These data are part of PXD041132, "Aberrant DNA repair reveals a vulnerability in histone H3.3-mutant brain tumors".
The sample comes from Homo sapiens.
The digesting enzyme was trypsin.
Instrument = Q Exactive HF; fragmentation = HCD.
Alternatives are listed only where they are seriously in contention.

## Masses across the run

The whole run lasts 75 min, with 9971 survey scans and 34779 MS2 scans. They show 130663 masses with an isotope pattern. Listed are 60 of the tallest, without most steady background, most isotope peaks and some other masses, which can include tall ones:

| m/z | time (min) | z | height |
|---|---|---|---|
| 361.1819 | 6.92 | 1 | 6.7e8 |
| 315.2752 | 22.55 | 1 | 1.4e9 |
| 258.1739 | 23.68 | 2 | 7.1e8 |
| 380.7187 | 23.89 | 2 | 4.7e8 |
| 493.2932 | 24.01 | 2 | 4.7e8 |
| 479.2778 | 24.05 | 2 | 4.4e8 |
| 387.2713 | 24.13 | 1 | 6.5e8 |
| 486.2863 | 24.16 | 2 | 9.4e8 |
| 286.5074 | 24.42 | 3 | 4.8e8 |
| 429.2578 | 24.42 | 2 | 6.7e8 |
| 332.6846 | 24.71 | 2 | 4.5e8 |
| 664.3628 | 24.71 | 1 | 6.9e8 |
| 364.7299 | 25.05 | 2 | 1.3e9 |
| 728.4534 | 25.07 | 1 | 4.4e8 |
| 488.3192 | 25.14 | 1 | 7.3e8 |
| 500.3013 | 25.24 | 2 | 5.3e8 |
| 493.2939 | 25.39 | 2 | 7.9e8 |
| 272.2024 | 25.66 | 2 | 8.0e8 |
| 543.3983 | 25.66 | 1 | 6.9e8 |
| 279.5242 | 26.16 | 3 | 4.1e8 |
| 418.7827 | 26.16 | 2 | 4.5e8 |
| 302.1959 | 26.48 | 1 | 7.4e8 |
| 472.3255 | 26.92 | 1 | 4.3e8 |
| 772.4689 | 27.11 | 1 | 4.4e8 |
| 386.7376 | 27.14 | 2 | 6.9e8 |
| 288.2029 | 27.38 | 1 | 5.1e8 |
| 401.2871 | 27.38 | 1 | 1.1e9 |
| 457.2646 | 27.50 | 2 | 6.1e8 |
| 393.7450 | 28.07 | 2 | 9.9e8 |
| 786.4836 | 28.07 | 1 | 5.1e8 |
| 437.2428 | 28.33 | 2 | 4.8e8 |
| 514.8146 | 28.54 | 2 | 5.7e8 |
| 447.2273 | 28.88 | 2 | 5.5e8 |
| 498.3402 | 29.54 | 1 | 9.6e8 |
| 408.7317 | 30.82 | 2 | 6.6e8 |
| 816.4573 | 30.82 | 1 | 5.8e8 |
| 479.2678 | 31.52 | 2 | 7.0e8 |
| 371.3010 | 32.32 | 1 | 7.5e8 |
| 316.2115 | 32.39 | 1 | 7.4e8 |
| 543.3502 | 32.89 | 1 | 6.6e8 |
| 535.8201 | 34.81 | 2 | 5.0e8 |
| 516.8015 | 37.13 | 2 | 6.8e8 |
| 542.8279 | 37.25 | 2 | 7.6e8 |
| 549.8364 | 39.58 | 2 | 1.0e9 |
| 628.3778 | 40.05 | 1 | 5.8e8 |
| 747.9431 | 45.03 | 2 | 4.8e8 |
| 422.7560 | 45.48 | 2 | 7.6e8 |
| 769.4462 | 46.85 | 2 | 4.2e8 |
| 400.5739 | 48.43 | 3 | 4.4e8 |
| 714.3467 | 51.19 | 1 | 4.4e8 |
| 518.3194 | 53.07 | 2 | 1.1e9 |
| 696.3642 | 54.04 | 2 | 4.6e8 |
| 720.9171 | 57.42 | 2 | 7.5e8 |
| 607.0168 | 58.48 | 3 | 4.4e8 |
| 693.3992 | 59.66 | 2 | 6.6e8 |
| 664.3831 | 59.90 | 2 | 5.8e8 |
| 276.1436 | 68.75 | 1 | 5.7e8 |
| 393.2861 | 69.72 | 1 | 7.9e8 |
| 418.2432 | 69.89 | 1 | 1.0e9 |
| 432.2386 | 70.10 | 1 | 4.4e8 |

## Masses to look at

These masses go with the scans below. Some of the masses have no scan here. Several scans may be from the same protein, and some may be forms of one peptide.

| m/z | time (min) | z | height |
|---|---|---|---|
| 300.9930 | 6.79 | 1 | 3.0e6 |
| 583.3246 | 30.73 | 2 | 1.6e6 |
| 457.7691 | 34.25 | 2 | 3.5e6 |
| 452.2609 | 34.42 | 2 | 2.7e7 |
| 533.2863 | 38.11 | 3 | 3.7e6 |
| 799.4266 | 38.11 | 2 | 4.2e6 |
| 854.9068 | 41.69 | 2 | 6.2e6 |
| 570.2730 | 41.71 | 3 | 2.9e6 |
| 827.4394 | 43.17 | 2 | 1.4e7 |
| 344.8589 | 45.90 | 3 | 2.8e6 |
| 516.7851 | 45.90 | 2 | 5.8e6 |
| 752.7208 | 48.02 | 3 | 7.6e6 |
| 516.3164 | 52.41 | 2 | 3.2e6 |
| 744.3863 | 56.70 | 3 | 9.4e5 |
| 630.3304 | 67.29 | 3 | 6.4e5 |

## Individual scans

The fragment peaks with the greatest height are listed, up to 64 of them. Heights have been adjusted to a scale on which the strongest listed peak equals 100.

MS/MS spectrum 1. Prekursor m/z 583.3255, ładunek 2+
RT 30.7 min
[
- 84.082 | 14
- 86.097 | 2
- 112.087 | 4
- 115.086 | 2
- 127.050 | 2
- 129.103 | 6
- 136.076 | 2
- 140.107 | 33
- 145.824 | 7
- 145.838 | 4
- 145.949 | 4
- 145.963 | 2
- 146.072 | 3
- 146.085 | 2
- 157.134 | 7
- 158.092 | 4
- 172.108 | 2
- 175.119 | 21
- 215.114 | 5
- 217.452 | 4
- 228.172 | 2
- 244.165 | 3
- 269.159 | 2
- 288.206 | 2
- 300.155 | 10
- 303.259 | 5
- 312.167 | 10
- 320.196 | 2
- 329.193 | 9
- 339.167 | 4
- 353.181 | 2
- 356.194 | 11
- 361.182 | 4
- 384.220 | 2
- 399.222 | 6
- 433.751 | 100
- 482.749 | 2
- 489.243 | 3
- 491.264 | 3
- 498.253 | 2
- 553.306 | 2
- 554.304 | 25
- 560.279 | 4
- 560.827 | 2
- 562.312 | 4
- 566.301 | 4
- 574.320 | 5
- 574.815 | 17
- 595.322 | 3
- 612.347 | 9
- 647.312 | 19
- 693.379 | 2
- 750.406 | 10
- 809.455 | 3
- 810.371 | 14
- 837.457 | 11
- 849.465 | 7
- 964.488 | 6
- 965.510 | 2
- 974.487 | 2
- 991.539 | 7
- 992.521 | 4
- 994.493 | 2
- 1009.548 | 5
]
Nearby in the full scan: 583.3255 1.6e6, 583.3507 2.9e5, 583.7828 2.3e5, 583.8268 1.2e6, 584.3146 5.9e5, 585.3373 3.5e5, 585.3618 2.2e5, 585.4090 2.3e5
Top hit: K(+56.03)DVGRPQPGR [90%]
Protein: Transgelin-2 (TAGLN2, P37802)
Marked peaks: R-17 immonium 112.09 | a1 157.13 | y1-17 158.09 | y1 175.12 | y2-17 215.11 | b2 300.16 | y3-17 312.17 | y3 329.19 | y7^2+ 384.22 | b3 399.22 | y8^2+ 433.75 | y9-17^2+ 482.75 | y9^2+ 491.26 | y5 554.30 | p-18^2+ 574.32 | p-17^2+ 574.82 | b5-17 595.32 | b5 612.35 | y6-17 693.38 | y7-17 750.41 | b7 837.46 | y8-17 849.47 | y9-17 964.49 | b9 991.54

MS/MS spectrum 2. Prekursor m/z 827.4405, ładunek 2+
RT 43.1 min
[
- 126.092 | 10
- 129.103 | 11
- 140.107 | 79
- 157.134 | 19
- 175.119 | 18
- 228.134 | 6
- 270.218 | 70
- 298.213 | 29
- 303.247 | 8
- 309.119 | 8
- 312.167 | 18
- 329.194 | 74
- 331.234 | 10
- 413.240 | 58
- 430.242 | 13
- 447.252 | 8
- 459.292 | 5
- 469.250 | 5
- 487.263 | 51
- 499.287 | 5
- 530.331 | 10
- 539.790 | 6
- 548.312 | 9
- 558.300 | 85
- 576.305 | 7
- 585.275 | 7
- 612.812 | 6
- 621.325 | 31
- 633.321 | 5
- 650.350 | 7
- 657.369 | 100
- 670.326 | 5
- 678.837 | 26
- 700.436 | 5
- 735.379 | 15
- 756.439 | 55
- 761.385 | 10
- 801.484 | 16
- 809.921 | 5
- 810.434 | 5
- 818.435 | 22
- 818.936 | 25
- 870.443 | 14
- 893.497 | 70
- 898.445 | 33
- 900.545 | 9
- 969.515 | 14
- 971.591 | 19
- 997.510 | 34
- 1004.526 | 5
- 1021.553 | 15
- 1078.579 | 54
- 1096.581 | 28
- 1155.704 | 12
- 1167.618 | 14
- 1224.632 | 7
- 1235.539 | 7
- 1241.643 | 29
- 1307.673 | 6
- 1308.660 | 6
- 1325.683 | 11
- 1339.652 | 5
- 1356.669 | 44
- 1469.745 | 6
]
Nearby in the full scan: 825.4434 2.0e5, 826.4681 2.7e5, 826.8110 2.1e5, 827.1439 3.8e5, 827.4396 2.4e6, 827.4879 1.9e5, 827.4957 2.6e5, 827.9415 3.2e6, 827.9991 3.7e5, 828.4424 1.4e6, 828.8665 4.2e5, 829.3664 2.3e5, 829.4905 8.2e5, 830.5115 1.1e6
Top hit: (+56.03)-KLDYGQHVVAGTPGR [65%]; K(+56.03)LDYGQHVVAGTPGR [25%]
Protein: Eukaryotic initiation factor 4A-III (EIF4A3, P38919)
Marked peaks (top candidate): a1 157.13 | y1 175.12 | int VAG 228.13 | a2 270.22 | b2 298.21 | y3-17 312.17 | y3 329.19 | b3 413.24 | y4 430.24 | y9^2+ 447.25 | y5-18 469.25 | y5 487.26 | y11^2+ 539.79 | a4 548.31 | y6 558.30 | b4 576.31 | y12^2+ 621.33 | b5 633.32 | y7 657.37 | y13-17^2+ 670.33 | y13^2+ 678.84 | y14^2+ 735.38 | y8 756.44 | b6 761.39 | p-18^2+ 818.44 | p-18^2+ 13C 818.94 | a7 870.44 | y9 893.50 | b7 898.45 | a8 969.52 | b8 997.51 | y10-17 1004.53 | y10 1021.55 | y11 1078.58 | b9 1096.58 | b10 1167.62 | b11 1224.63 | y12 1241.64 | b12-18 1307.67 | b12-17 1308.66 | b12 1325.68 | y13-17 1339.65 | y13 1356.67 | y14 1469.75

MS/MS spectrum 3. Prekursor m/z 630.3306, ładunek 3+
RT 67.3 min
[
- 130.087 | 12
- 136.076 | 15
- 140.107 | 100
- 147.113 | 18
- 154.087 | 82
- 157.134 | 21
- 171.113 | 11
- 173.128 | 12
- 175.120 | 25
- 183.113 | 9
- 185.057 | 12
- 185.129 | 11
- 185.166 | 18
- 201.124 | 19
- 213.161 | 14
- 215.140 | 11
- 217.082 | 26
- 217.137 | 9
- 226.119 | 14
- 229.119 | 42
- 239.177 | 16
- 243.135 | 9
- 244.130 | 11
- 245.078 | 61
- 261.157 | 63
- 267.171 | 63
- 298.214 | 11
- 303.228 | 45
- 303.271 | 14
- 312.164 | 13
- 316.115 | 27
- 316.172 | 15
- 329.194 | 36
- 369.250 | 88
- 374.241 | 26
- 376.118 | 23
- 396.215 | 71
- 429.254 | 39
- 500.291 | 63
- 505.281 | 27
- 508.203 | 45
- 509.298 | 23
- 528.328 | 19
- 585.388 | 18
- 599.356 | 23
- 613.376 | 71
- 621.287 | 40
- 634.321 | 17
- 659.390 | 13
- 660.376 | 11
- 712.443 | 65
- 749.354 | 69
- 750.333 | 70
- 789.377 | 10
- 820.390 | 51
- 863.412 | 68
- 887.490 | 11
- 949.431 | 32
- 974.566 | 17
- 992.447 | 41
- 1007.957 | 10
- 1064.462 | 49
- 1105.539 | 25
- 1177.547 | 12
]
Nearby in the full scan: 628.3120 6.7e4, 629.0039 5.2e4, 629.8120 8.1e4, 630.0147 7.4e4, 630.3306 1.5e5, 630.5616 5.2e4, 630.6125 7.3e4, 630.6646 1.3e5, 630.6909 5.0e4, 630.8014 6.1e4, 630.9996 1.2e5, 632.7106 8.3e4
Top hit: AIK(+56.03)MLVLDEADEMLNK [90%]
Protein: Eukaryotic initiation factor 4A-III (EIF4A3, P38919)
Marked peaks: y1-17 130.09 | y1 147.11 | a2 157.13 | b2 185.13 | y2-17 244.13 | y2 261.16 | int DEA 316.12 | b3 369.25 | y3 374.24 | int DEM 376.12 | int IK(+56.03)M 429.25 | b4 500.29 | y4 505.28 | b5 613.38 | y5 634.32 | b6 712.44 | y6 749.35 | y7 820.39 | y8 949.43 | y9 1064.46 | y10 1177.55

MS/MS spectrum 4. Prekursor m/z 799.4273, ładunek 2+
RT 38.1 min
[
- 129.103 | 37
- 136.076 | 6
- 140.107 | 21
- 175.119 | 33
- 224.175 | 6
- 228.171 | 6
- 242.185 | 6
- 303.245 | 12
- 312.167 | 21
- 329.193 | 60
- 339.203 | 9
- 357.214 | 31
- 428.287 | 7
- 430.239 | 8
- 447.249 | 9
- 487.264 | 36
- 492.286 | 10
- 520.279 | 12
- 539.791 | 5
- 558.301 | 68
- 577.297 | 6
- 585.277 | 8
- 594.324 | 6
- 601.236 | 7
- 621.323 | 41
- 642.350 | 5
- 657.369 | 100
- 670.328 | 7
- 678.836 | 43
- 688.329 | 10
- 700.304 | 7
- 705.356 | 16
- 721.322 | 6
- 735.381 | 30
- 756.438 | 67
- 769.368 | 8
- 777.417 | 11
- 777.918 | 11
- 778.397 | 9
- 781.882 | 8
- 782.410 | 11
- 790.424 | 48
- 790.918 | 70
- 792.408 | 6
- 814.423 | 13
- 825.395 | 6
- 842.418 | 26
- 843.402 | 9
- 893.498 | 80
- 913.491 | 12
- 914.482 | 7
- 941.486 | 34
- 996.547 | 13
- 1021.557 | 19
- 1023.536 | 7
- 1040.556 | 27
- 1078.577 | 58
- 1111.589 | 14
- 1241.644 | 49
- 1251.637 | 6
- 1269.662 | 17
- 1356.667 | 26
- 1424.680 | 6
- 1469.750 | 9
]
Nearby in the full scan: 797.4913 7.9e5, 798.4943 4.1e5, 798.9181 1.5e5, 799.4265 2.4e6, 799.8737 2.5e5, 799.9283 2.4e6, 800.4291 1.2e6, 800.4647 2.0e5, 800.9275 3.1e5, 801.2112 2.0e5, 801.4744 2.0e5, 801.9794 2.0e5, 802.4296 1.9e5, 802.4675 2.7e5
Top hit: KLDYGQHVVAGTPGR [99%]
Protein: Eukaryotic initiation factor 4A-III (EIF4A3, P38919)
Marked peaks: Y immonium 136.08 | y1 175.12 | b2-18 224.18 | b2 242.19 | y3-17 312.17 | y3 329.19 | b3-18 339.20 | b3 357.21 | y4 430.24 | y9^2+ 447.25 | y5 487.26 | a4 492.29 | b4 520.28 | y11^2+ 539.79 | y6 558.30 | b5 577.30 | y12^2+ 621.32 | y7 657.37 | y13-17^2+ 670.33 | y13^2+ 678.84 | b6-17 688.33 | b6 705.36 | y14^2+ 735.38 | y8 756.44 | p-18^2+ 790.42 | p-17^2+ 790.92 | a7 814.42 | b7-17 825.40 | b7 842.42 | y9 893.50 | a8 913.49 | b8 941.49 | y10 1021.56 | b9-17 1023.54 | b9 1040.56 | y11 1078.58 | b10 1111.59 | y12 1241.64 | b12 1269.66 | y13 1356.67 | y14 1469.75

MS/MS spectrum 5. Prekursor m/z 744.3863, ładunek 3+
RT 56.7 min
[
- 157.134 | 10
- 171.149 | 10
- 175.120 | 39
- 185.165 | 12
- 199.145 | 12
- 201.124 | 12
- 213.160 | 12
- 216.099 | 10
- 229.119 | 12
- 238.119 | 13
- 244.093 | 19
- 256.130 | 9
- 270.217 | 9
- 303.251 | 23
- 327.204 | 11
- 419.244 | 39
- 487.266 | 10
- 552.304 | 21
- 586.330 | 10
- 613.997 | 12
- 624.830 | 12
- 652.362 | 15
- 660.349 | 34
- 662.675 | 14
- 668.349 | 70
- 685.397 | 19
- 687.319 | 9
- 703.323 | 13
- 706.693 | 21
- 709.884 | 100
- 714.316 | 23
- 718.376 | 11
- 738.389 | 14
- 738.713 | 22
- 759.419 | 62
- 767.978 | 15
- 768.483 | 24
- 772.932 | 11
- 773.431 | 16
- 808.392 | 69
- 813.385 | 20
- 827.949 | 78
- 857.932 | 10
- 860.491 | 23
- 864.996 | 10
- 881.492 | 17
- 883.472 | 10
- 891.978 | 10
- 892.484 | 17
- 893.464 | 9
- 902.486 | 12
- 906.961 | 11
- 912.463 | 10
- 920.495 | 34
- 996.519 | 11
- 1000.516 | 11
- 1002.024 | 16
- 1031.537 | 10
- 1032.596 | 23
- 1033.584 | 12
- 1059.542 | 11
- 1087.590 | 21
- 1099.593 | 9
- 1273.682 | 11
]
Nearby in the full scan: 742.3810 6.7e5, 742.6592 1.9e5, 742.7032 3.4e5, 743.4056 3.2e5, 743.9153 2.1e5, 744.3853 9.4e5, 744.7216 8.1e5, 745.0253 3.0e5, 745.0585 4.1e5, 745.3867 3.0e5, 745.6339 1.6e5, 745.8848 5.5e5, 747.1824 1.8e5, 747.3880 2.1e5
Top hit: LDYGQHVVAGTPGRVFDMIR [99%]
Protein: Eukaryotic initiation factor 4A-III (EIF4A3, P38919)
Marked peaks: int VV-28 171.15 | y1 175.12 | int VV 199.15 | a2 201.12 | b2 229.12 | int GTP-18 238.12 | int GTP 256.13 | int VVAG 327.20 | y3 419.24 | y17^3+ 614.00 | y11^2+ 624.83 | y12^2+ 660.35 | y18^3+ 668.35 | y19^3+ 706.69 | y13^2+ 709.88 | b6 714.32 | p-18^3+ 738.39 | p-17^3+ 738.71 | y14^2+ 759.42 | b7 813.39 | y15^2+ 827.95 | y16-17^2+ 883.47 | y16^2+ 891.98 | y16^2+ 13C 892.48 | b17^2+ 906.96 | b8 912.46 | y17^2+ 920.50 | y18^2+ 1002.02 | y19^2+ 1059.54

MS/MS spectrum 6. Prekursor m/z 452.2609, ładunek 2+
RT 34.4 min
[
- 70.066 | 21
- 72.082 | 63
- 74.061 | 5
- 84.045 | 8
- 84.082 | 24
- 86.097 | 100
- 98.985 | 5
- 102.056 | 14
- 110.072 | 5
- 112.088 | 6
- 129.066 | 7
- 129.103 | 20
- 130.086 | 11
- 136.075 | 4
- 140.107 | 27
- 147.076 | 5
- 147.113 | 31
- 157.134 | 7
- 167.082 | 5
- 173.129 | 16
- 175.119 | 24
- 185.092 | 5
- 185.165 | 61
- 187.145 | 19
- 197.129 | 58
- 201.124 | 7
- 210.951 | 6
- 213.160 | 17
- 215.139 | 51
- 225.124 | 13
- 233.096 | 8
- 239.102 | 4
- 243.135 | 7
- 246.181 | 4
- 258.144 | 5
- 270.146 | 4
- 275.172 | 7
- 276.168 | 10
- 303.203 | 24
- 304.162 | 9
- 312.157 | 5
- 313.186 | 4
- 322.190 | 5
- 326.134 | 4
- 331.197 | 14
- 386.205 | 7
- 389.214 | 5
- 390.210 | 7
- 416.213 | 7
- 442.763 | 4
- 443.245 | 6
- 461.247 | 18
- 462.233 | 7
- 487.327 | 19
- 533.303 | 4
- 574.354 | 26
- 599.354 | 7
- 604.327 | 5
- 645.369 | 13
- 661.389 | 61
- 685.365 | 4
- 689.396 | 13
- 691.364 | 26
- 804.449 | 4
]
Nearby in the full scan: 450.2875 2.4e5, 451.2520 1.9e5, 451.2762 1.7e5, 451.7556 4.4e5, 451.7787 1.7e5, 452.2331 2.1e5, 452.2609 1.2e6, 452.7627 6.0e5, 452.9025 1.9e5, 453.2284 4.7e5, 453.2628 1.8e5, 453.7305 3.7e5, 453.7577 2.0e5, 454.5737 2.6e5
Top hit: ELSSK(+56.03)GVK [90%]
Protein: Thymidylate synthase (TYMS, P04818)
Marked peaks: V immonium 72.08 | E-18 immonium 84.05 | K-17 immonium 84.08 | L/I immonium 86.10 | a1 102.06 | y1-18 129.10 | y1-17 130.09 | y1 147.11 | int LS-28 173.13 | int LS 201.12 | a2 215.14 | b2-18 225.12 | b2 243.14 | y2 246.18 | y3 303.20 | b3-18 312.16 | y6-18^2+ 322.19 | y6^2+ 331.20 | int SSK(+56.03)G 416.21 | y4 487.33 | y5 574.35 | y6 661.39

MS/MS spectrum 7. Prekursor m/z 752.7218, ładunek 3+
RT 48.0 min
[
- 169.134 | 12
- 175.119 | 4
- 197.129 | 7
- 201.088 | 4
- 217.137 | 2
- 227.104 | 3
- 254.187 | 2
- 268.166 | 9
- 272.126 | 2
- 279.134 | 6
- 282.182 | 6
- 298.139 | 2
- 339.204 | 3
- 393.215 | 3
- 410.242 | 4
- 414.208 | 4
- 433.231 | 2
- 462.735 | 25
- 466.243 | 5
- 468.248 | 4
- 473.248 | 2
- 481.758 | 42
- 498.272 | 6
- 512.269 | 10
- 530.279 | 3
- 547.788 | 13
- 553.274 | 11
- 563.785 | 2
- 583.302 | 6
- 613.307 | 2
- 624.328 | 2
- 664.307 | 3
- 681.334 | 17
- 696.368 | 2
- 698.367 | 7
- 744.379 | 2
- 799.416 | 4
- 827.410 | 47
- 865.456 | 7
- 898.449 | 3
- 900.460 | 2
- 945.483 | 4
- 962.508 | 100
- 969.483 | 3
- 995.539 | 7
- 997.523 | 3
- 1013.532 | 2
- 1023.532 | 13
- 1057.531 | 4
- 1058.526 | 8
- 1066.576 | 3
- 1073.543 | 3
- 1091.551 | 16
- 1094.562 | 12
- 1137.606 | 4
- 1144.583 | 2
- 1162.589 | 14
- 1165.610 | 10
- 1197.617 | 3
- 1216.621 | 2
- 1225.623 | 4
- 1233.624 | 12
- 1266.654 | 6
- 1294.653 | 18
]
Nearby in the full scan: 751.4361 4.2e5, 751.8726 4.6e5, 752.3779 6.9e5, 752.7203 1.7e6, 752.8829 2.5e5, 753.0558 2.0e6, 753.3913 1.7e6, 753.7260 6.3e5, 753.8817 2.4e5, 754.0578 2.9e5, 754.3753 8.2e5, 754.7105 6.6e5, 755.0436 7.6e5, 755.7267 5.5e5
Top hit: MLREPAEPVAAEPK(+56.03)QSGSFR [90%]
Protein: PDZ and LIM domain protein 4 (PDLIM4, P50479)
Marked peaks: int PV-28 169.13 | y1 175.12 | int PV 197.13 | int AE 201.09 | a2 217.14 | int EP 227.10 | int PK(+56.03)-28 254.19 | int PVA 268.17 | int AAE 272.13 | int PK(+56.03) 282.18 | int EPA 298.14 | int PVAA 339.20 | int PK(+56.03)Q 410.24 | b7^2+ 414.21 | y7^2+ 433.23 | b8^2+ 462.74 | y4 466.24 | int PVAAE 468.25 | y8-17^2+ 473.25 | y8^2+ 481.76 | b9^2+ 512.27 | b4 530.28 | b10^2+ 547.79 | y5 553.27 | b11^2+ 583.30 | y6-17 664.31 | y6 681.33 | b6 698.37 | a7 799.42 | b7 827.41 | y7 865.46 | y8-17 945.48 | y8 962.51 | a9 995.54 | b9 1023.53 | a10 1066.58 | y9-18 1073.54 | y9 1091.55 | b10 1094.56 | a11 1137.61 | y10-18 1144.58 | y10 1162.59 | b11 1165.61 | y11 1233.62 | a12 1266.65 | b12 1294.65

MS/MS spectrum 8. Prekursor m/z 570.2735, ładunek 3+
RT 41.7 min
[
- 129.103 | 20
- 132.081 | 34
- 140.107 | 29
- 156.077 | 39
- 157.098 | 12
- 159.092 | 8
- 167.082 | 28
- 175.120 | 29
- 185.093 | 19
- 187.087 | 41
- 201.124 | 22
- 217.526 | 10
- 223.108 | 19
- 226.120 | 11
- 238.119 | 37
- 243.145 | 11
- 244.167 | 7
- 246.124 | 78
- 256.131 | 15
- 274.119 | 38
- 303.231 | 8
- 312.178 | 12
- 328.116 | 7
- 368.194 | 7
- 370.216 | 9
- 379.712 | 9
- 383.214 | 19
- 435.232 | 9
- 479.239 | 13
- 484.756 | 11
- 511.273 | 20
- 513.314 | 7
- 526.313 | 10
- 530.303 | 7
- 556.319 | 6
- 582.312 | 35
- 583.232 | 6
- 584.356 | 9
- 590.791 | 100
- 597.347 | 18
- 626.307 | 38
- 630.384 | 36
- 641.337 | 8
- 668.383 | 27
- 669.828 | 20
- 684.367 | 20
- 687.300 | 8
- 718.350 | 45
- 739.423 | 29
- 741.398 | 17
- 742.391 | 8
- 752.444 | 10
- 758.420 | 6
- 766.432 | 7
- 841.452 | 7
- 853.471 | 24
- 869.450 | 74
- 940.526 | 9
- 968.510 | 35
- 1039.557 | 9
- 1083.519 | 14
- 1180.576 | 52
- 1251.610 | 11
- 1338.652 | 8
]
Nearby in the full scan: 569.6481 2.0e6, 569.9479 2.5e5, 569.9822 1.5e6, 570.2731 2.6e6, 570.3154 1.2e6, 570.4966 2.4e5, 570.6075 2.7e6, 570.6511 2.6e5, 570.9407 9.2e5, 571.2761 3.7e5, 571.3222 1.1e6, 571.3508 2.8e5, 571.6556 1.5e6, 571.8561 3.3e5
Top hit: SWPSAPDDSK(+56.03)AQAHR [90%]
Protein: PDZ and LIM domain protein 4 (PDLIM4, P50479)
Marked peaks: int PS-28 157.10 | W immonium 159.09 | int PS-18 167.08 | y1 175.12 | int PS 185.09 | int PSA-18 238.12 | a2 246.12 | int PSA 256.13 | b2 274.12 | y2 312.18 | int PDD 328.12 | y3 383.21 | y13^3+ 479.24 | y8^2+ 484.76 | y4 511.27 | y5 582.31 | y10^2+ 590.79 | y11^2+ 626.31 | y12^2+ 669.83 | y13^2+ 718.35 | y6 766.43 | y7 853.47 | y9 1083.52 | y10 1180.58 | y11 1251.61 | y12 1338.65

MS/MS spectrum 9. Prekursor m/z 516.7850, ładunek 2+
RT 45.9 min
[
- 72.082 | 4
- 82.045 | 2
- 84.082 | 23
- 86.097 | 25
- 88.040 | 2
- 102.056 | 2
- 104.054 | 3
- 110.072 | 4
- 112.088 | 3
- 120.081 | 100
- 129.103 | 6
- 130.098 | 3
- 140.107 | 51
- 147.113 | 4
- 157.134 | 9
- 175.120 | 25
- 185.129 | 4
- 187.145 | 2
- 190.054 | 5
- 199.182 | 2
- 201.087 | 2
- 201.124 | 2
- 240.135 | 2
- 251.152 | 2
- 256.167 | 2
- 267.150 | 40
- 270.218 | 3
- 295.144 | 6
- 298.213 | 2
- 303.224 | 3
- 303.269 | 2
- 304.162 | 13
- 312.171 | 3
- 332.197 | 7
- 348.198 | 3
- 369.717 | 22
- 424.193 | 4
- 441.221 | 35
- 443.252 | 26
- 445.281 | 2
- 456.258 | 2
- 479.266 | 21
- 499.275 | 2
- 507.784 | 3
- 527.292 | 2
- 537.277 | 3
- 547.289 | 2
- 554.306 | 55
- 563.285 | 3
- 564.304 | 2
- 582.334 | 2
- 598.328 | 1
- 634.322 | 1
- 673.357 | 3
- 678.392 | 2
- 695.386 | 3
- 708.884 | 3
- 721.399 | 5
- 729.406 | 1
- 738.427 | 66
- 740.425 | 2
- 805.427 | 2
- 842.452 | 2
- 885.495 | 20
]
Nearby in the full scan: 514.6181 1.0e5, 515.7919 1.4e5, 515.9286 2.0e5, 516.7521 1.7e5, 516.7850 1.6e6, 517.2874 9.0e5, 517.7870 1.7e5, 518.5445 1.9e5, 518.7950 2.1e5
Top hit: FFK(+56.03)LHER [90%]
Protein: Coronin-1C (CORO1C, Q9ULV4)
Marked peaks: L/I immonium 86.10 | E immonium 102.06 | H immonium 110.07 | R-17 immonium 112.09 | F immonium 120.08 | y1 175.12 | int LH 251.15 | a2 267.15 | int K(+56.03)L-28 270.22 | b2 295.14 | int K(+56.03)L 298.21 | y2 304.16 | int FK(+56.03) 332.20 | y5^2+ 369.72 | y3-17 424.19 | y3 441.22 | y6^2+ 443.25 | int FK(+56.03)L 445.28 | b3 479.27 | p-18^2+ 507.78 | y4-17 537.28 | y4 554.31 | y5-17 721.40 | b5 729.41 | y5 738.43 | y6 885.50

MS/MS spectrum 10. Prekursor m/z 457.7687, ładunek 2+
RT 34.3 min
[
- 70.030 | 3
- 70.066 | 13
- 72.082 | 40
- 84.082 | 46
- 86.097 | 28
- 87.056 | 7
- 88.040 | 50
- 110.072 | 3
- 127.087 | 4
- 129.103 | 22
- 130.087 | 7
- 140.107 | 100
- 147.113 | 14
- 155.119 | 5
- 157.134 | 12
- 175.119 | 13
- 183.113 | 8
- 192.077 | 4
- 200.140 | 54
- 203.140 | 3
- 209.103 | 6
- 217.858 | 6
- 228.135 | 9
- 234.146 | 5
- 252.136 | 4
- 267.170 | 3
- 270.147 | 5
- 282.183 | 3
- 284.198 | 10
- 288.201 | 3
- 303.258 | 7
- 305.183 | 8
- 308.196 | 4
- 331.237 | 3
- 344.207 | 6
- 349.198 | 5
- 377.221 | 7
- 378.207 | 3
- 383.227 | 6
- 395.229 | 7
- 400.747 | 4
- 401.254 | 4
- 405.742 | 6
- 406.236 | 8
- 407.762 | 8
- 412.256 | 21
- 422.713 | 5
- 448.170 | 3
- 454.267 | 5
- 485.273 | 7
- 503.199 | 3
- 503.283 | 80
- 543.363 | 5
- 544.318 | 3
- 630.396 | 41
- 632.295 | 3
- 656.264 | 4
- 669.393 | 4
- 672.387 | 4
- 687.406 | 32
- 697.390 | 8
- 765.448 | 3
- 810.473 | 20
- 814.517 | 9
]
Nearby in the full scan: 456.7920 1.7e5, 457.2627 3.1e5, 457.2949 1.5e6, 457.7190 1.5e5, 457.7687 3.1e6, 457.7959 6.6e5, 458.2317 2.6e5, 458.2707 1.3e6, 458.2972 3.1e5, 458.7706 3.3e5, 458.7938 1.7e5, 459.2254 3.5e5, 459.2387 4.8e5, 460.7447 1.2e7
Top hit: NLK(+56.03)PTASK [90%]
Protein: PDZ and LIM domain protein 4 (PDLIM4, P50479)
Marked peaks: P immonium 70.07 | K-17 immonium 84.08 | L/I immonium 86.10 | a1 87.06 | y1-18 129.10 | y1-17 130.09 | y1 147.11 | a2 200.14 | b2 228.14 | y2 234.15 | int PTA-18 252.14 | int PTA 270.15 | y3 305.18 | y6^2+ 344.21 | int K(+56.03)PT 383.23 | b3-17 395.23 | y7^2+ 400.75 | y4 406.24 | b3 412.26 | int K(+56.03)PTA 454.27 | y5-18 485.27 | y5 503.28 | y6-18 669.39 | y6 687.41

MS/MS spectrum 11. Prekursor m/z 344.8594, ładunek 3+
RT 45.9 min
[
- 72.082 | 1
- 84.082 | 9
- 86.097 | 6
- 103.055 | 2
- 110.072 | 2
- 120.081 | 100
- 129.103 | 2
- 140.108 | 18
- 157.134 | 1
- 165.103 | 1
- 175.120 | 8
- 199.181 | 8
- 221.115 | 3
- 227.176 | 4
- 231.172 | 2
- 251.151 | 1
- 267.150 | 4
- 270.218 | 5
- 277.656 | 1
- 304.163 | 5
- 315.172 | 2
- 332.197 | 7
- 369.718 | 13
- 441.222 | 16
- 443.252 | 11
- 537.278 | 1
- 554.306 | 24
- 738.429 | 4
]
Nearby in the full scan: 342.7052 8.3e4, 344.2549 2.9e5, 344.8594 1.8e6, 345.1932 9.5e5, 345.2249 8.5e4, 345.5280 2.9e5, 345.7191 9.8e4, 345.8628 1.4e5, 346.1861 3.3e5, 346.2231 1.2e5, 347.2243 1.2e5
The same neutral mass as scan 9, in a different charge state and at about the same time. Recurring here: scan 9's y1, y2, y3, y4, y5, y5^2+ and y6^2+.
Top hit: FFK(+56.03)LHER [90%]
Protein: Coronin-1C (CORO1C, Q9ULV4)
Marked peaks: L/I immonium 86.10 | H immonium 110.07 | F immonium 120.08 | y1 175.12 | y3^2+ 221.12 | int LH 251.15 | a2 267.15 | y4^2+ 277.66 | y2 304.16 | int FK(+56.03) 332.20 | y5^2+ 369.72 | y3 441.22 | y6^2+ 443.25 | y4-17 537.28 | y4 554.31 | y5 738.43

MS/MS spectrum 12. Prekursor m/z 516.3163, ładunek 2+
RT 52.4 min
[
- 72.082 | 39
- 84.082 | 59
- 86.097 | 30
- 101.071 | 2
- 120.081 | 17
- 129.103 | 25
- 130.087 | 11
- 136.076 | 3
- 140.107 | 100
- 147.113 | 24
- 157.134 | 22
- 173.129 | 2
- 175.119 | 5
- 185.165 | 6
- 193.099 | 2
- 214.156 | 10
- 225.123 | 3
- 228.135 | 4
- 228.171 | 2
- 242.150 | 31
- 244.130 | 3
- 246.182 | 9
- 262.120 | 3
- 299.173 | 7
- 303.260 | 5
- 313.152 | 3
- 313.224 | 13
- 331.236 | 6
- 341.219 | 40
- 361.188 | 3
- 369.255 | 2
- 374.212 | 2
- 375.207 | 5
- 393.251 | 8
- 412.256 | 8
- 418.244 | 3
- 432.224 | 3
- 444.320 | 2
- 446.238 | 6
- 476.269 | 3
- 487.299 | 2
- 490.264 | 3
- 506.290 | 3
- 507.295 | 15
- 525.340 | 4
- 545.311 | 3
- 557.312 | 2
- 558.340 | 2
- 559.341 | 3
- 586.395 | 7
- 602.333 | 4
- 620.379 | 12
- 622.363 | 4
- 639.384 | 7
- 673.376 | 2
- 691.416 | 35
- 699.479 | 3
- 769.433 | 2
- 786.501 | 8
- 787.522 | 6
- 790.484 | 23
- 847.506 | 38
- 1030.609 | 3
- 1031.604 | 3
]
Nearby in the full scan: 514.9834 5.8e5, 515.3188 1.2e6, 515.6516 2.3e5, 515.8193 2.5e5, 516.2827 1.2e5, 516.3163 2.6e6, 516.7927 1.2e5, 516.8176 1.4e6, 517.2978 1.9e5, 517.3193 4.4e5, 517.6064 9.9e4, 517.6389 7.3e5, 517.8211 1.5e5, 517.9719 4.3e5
Top hit: K(+56.03)GVAINFVK [80%]; (+56.03)-KGVAINFVK [10%]
Protein: Eukaryotic initiation factor 4A-III (EIF4A3, P38919)
Marked peaks (top candidate): V immonium 72.08 | K-17 immonium 84.08 | L/I immonium 86.10 | F immonium 120.08 | y1-18 129.10 | y1-17 130.09 | y1 147.11 | a1 157.13 | a2 214.16 | b2-17 225.12 | int IN 228.14 | y2-18 228.17 | b2 242.15 | y2 246.18 | int NF 262.12 | int AIN 299.17 | a3 313.22 | b3 341.22 | int NFV 361.19 | int INF 375.21 | y3 393.25 | b4 412.26 | int AINF 446.24 | y4-17 490.26 | y4 507.30 | b5 525.34 | y5 620.38 | b6-17 622.36 | b6 639.38 | y6 691.42 | b7-17 769.43 | y7 790.48 | y8 847.51

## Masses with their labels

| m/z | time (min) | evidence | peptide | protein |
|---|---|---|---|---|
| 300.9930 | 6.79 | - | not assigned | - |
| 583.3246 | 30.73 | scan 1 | K(+56.03)DVGRPQPGR | TAGLN2 |
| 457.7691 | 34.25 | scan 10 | NLK(+56.03)PTASK | PDLIM4 |
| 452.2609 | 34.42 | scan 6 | ELSSK(+56.03)GVK | TYMS |
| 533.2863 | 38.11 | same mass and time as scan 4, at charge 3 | KLDYGQHVVAGTPGR | EIF4A3 |
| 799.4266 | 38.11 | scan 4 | KLDYGQHVVAGTPGR | EIF4A3 |
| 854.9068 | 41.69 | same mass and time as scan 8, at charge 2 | SWPSAPDDSK(+56.03)AQAHR | PDLIM4 |
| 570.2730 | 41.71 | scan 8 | SWPSAPDDSK(+56.03)AQAHR | PDLIM4 |
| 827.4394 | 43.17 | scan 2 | (+56.03)-KLDYGQHVVAGTPGR (site uncertain) | EIF4A3 |
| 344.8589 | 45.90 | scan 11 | FFK(+56.03)LHER | CORO1C |
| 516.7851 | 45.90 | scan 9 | FFK(+56.03)LHER | CORO1C |
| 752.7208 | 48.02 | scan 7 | MLREPAEPVAAEPK(+56.03)QSGSFR | PDLIM4 |
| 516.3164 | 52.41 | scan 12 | K(+56.03)GVAINFVK (site uncertain) | EIF4A3 |
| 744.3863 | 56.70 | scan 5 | LDYGQHVVAGTPGRVFDMIR | EIF4A3 |
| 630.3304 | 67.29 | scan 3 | AIK(+56.03)MLVLDEADEMLNK | EIF4A3 |

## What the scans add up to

- Scans 2, 3, 4, 5 and 12: 4 peptides of Eukaryotic initiation factor 4A-III (EIF4A3, P38919). These scans cover residues 152-172, 180-195 and 374-382 of its 411 residues.
- Scans 7, 8 and 10: 3 peptides of PDZ and LIM domain protein 4 (PDLIM4, P50479). These scans cover residues 87-101, 193-212 and 234-241 of its 330 residues.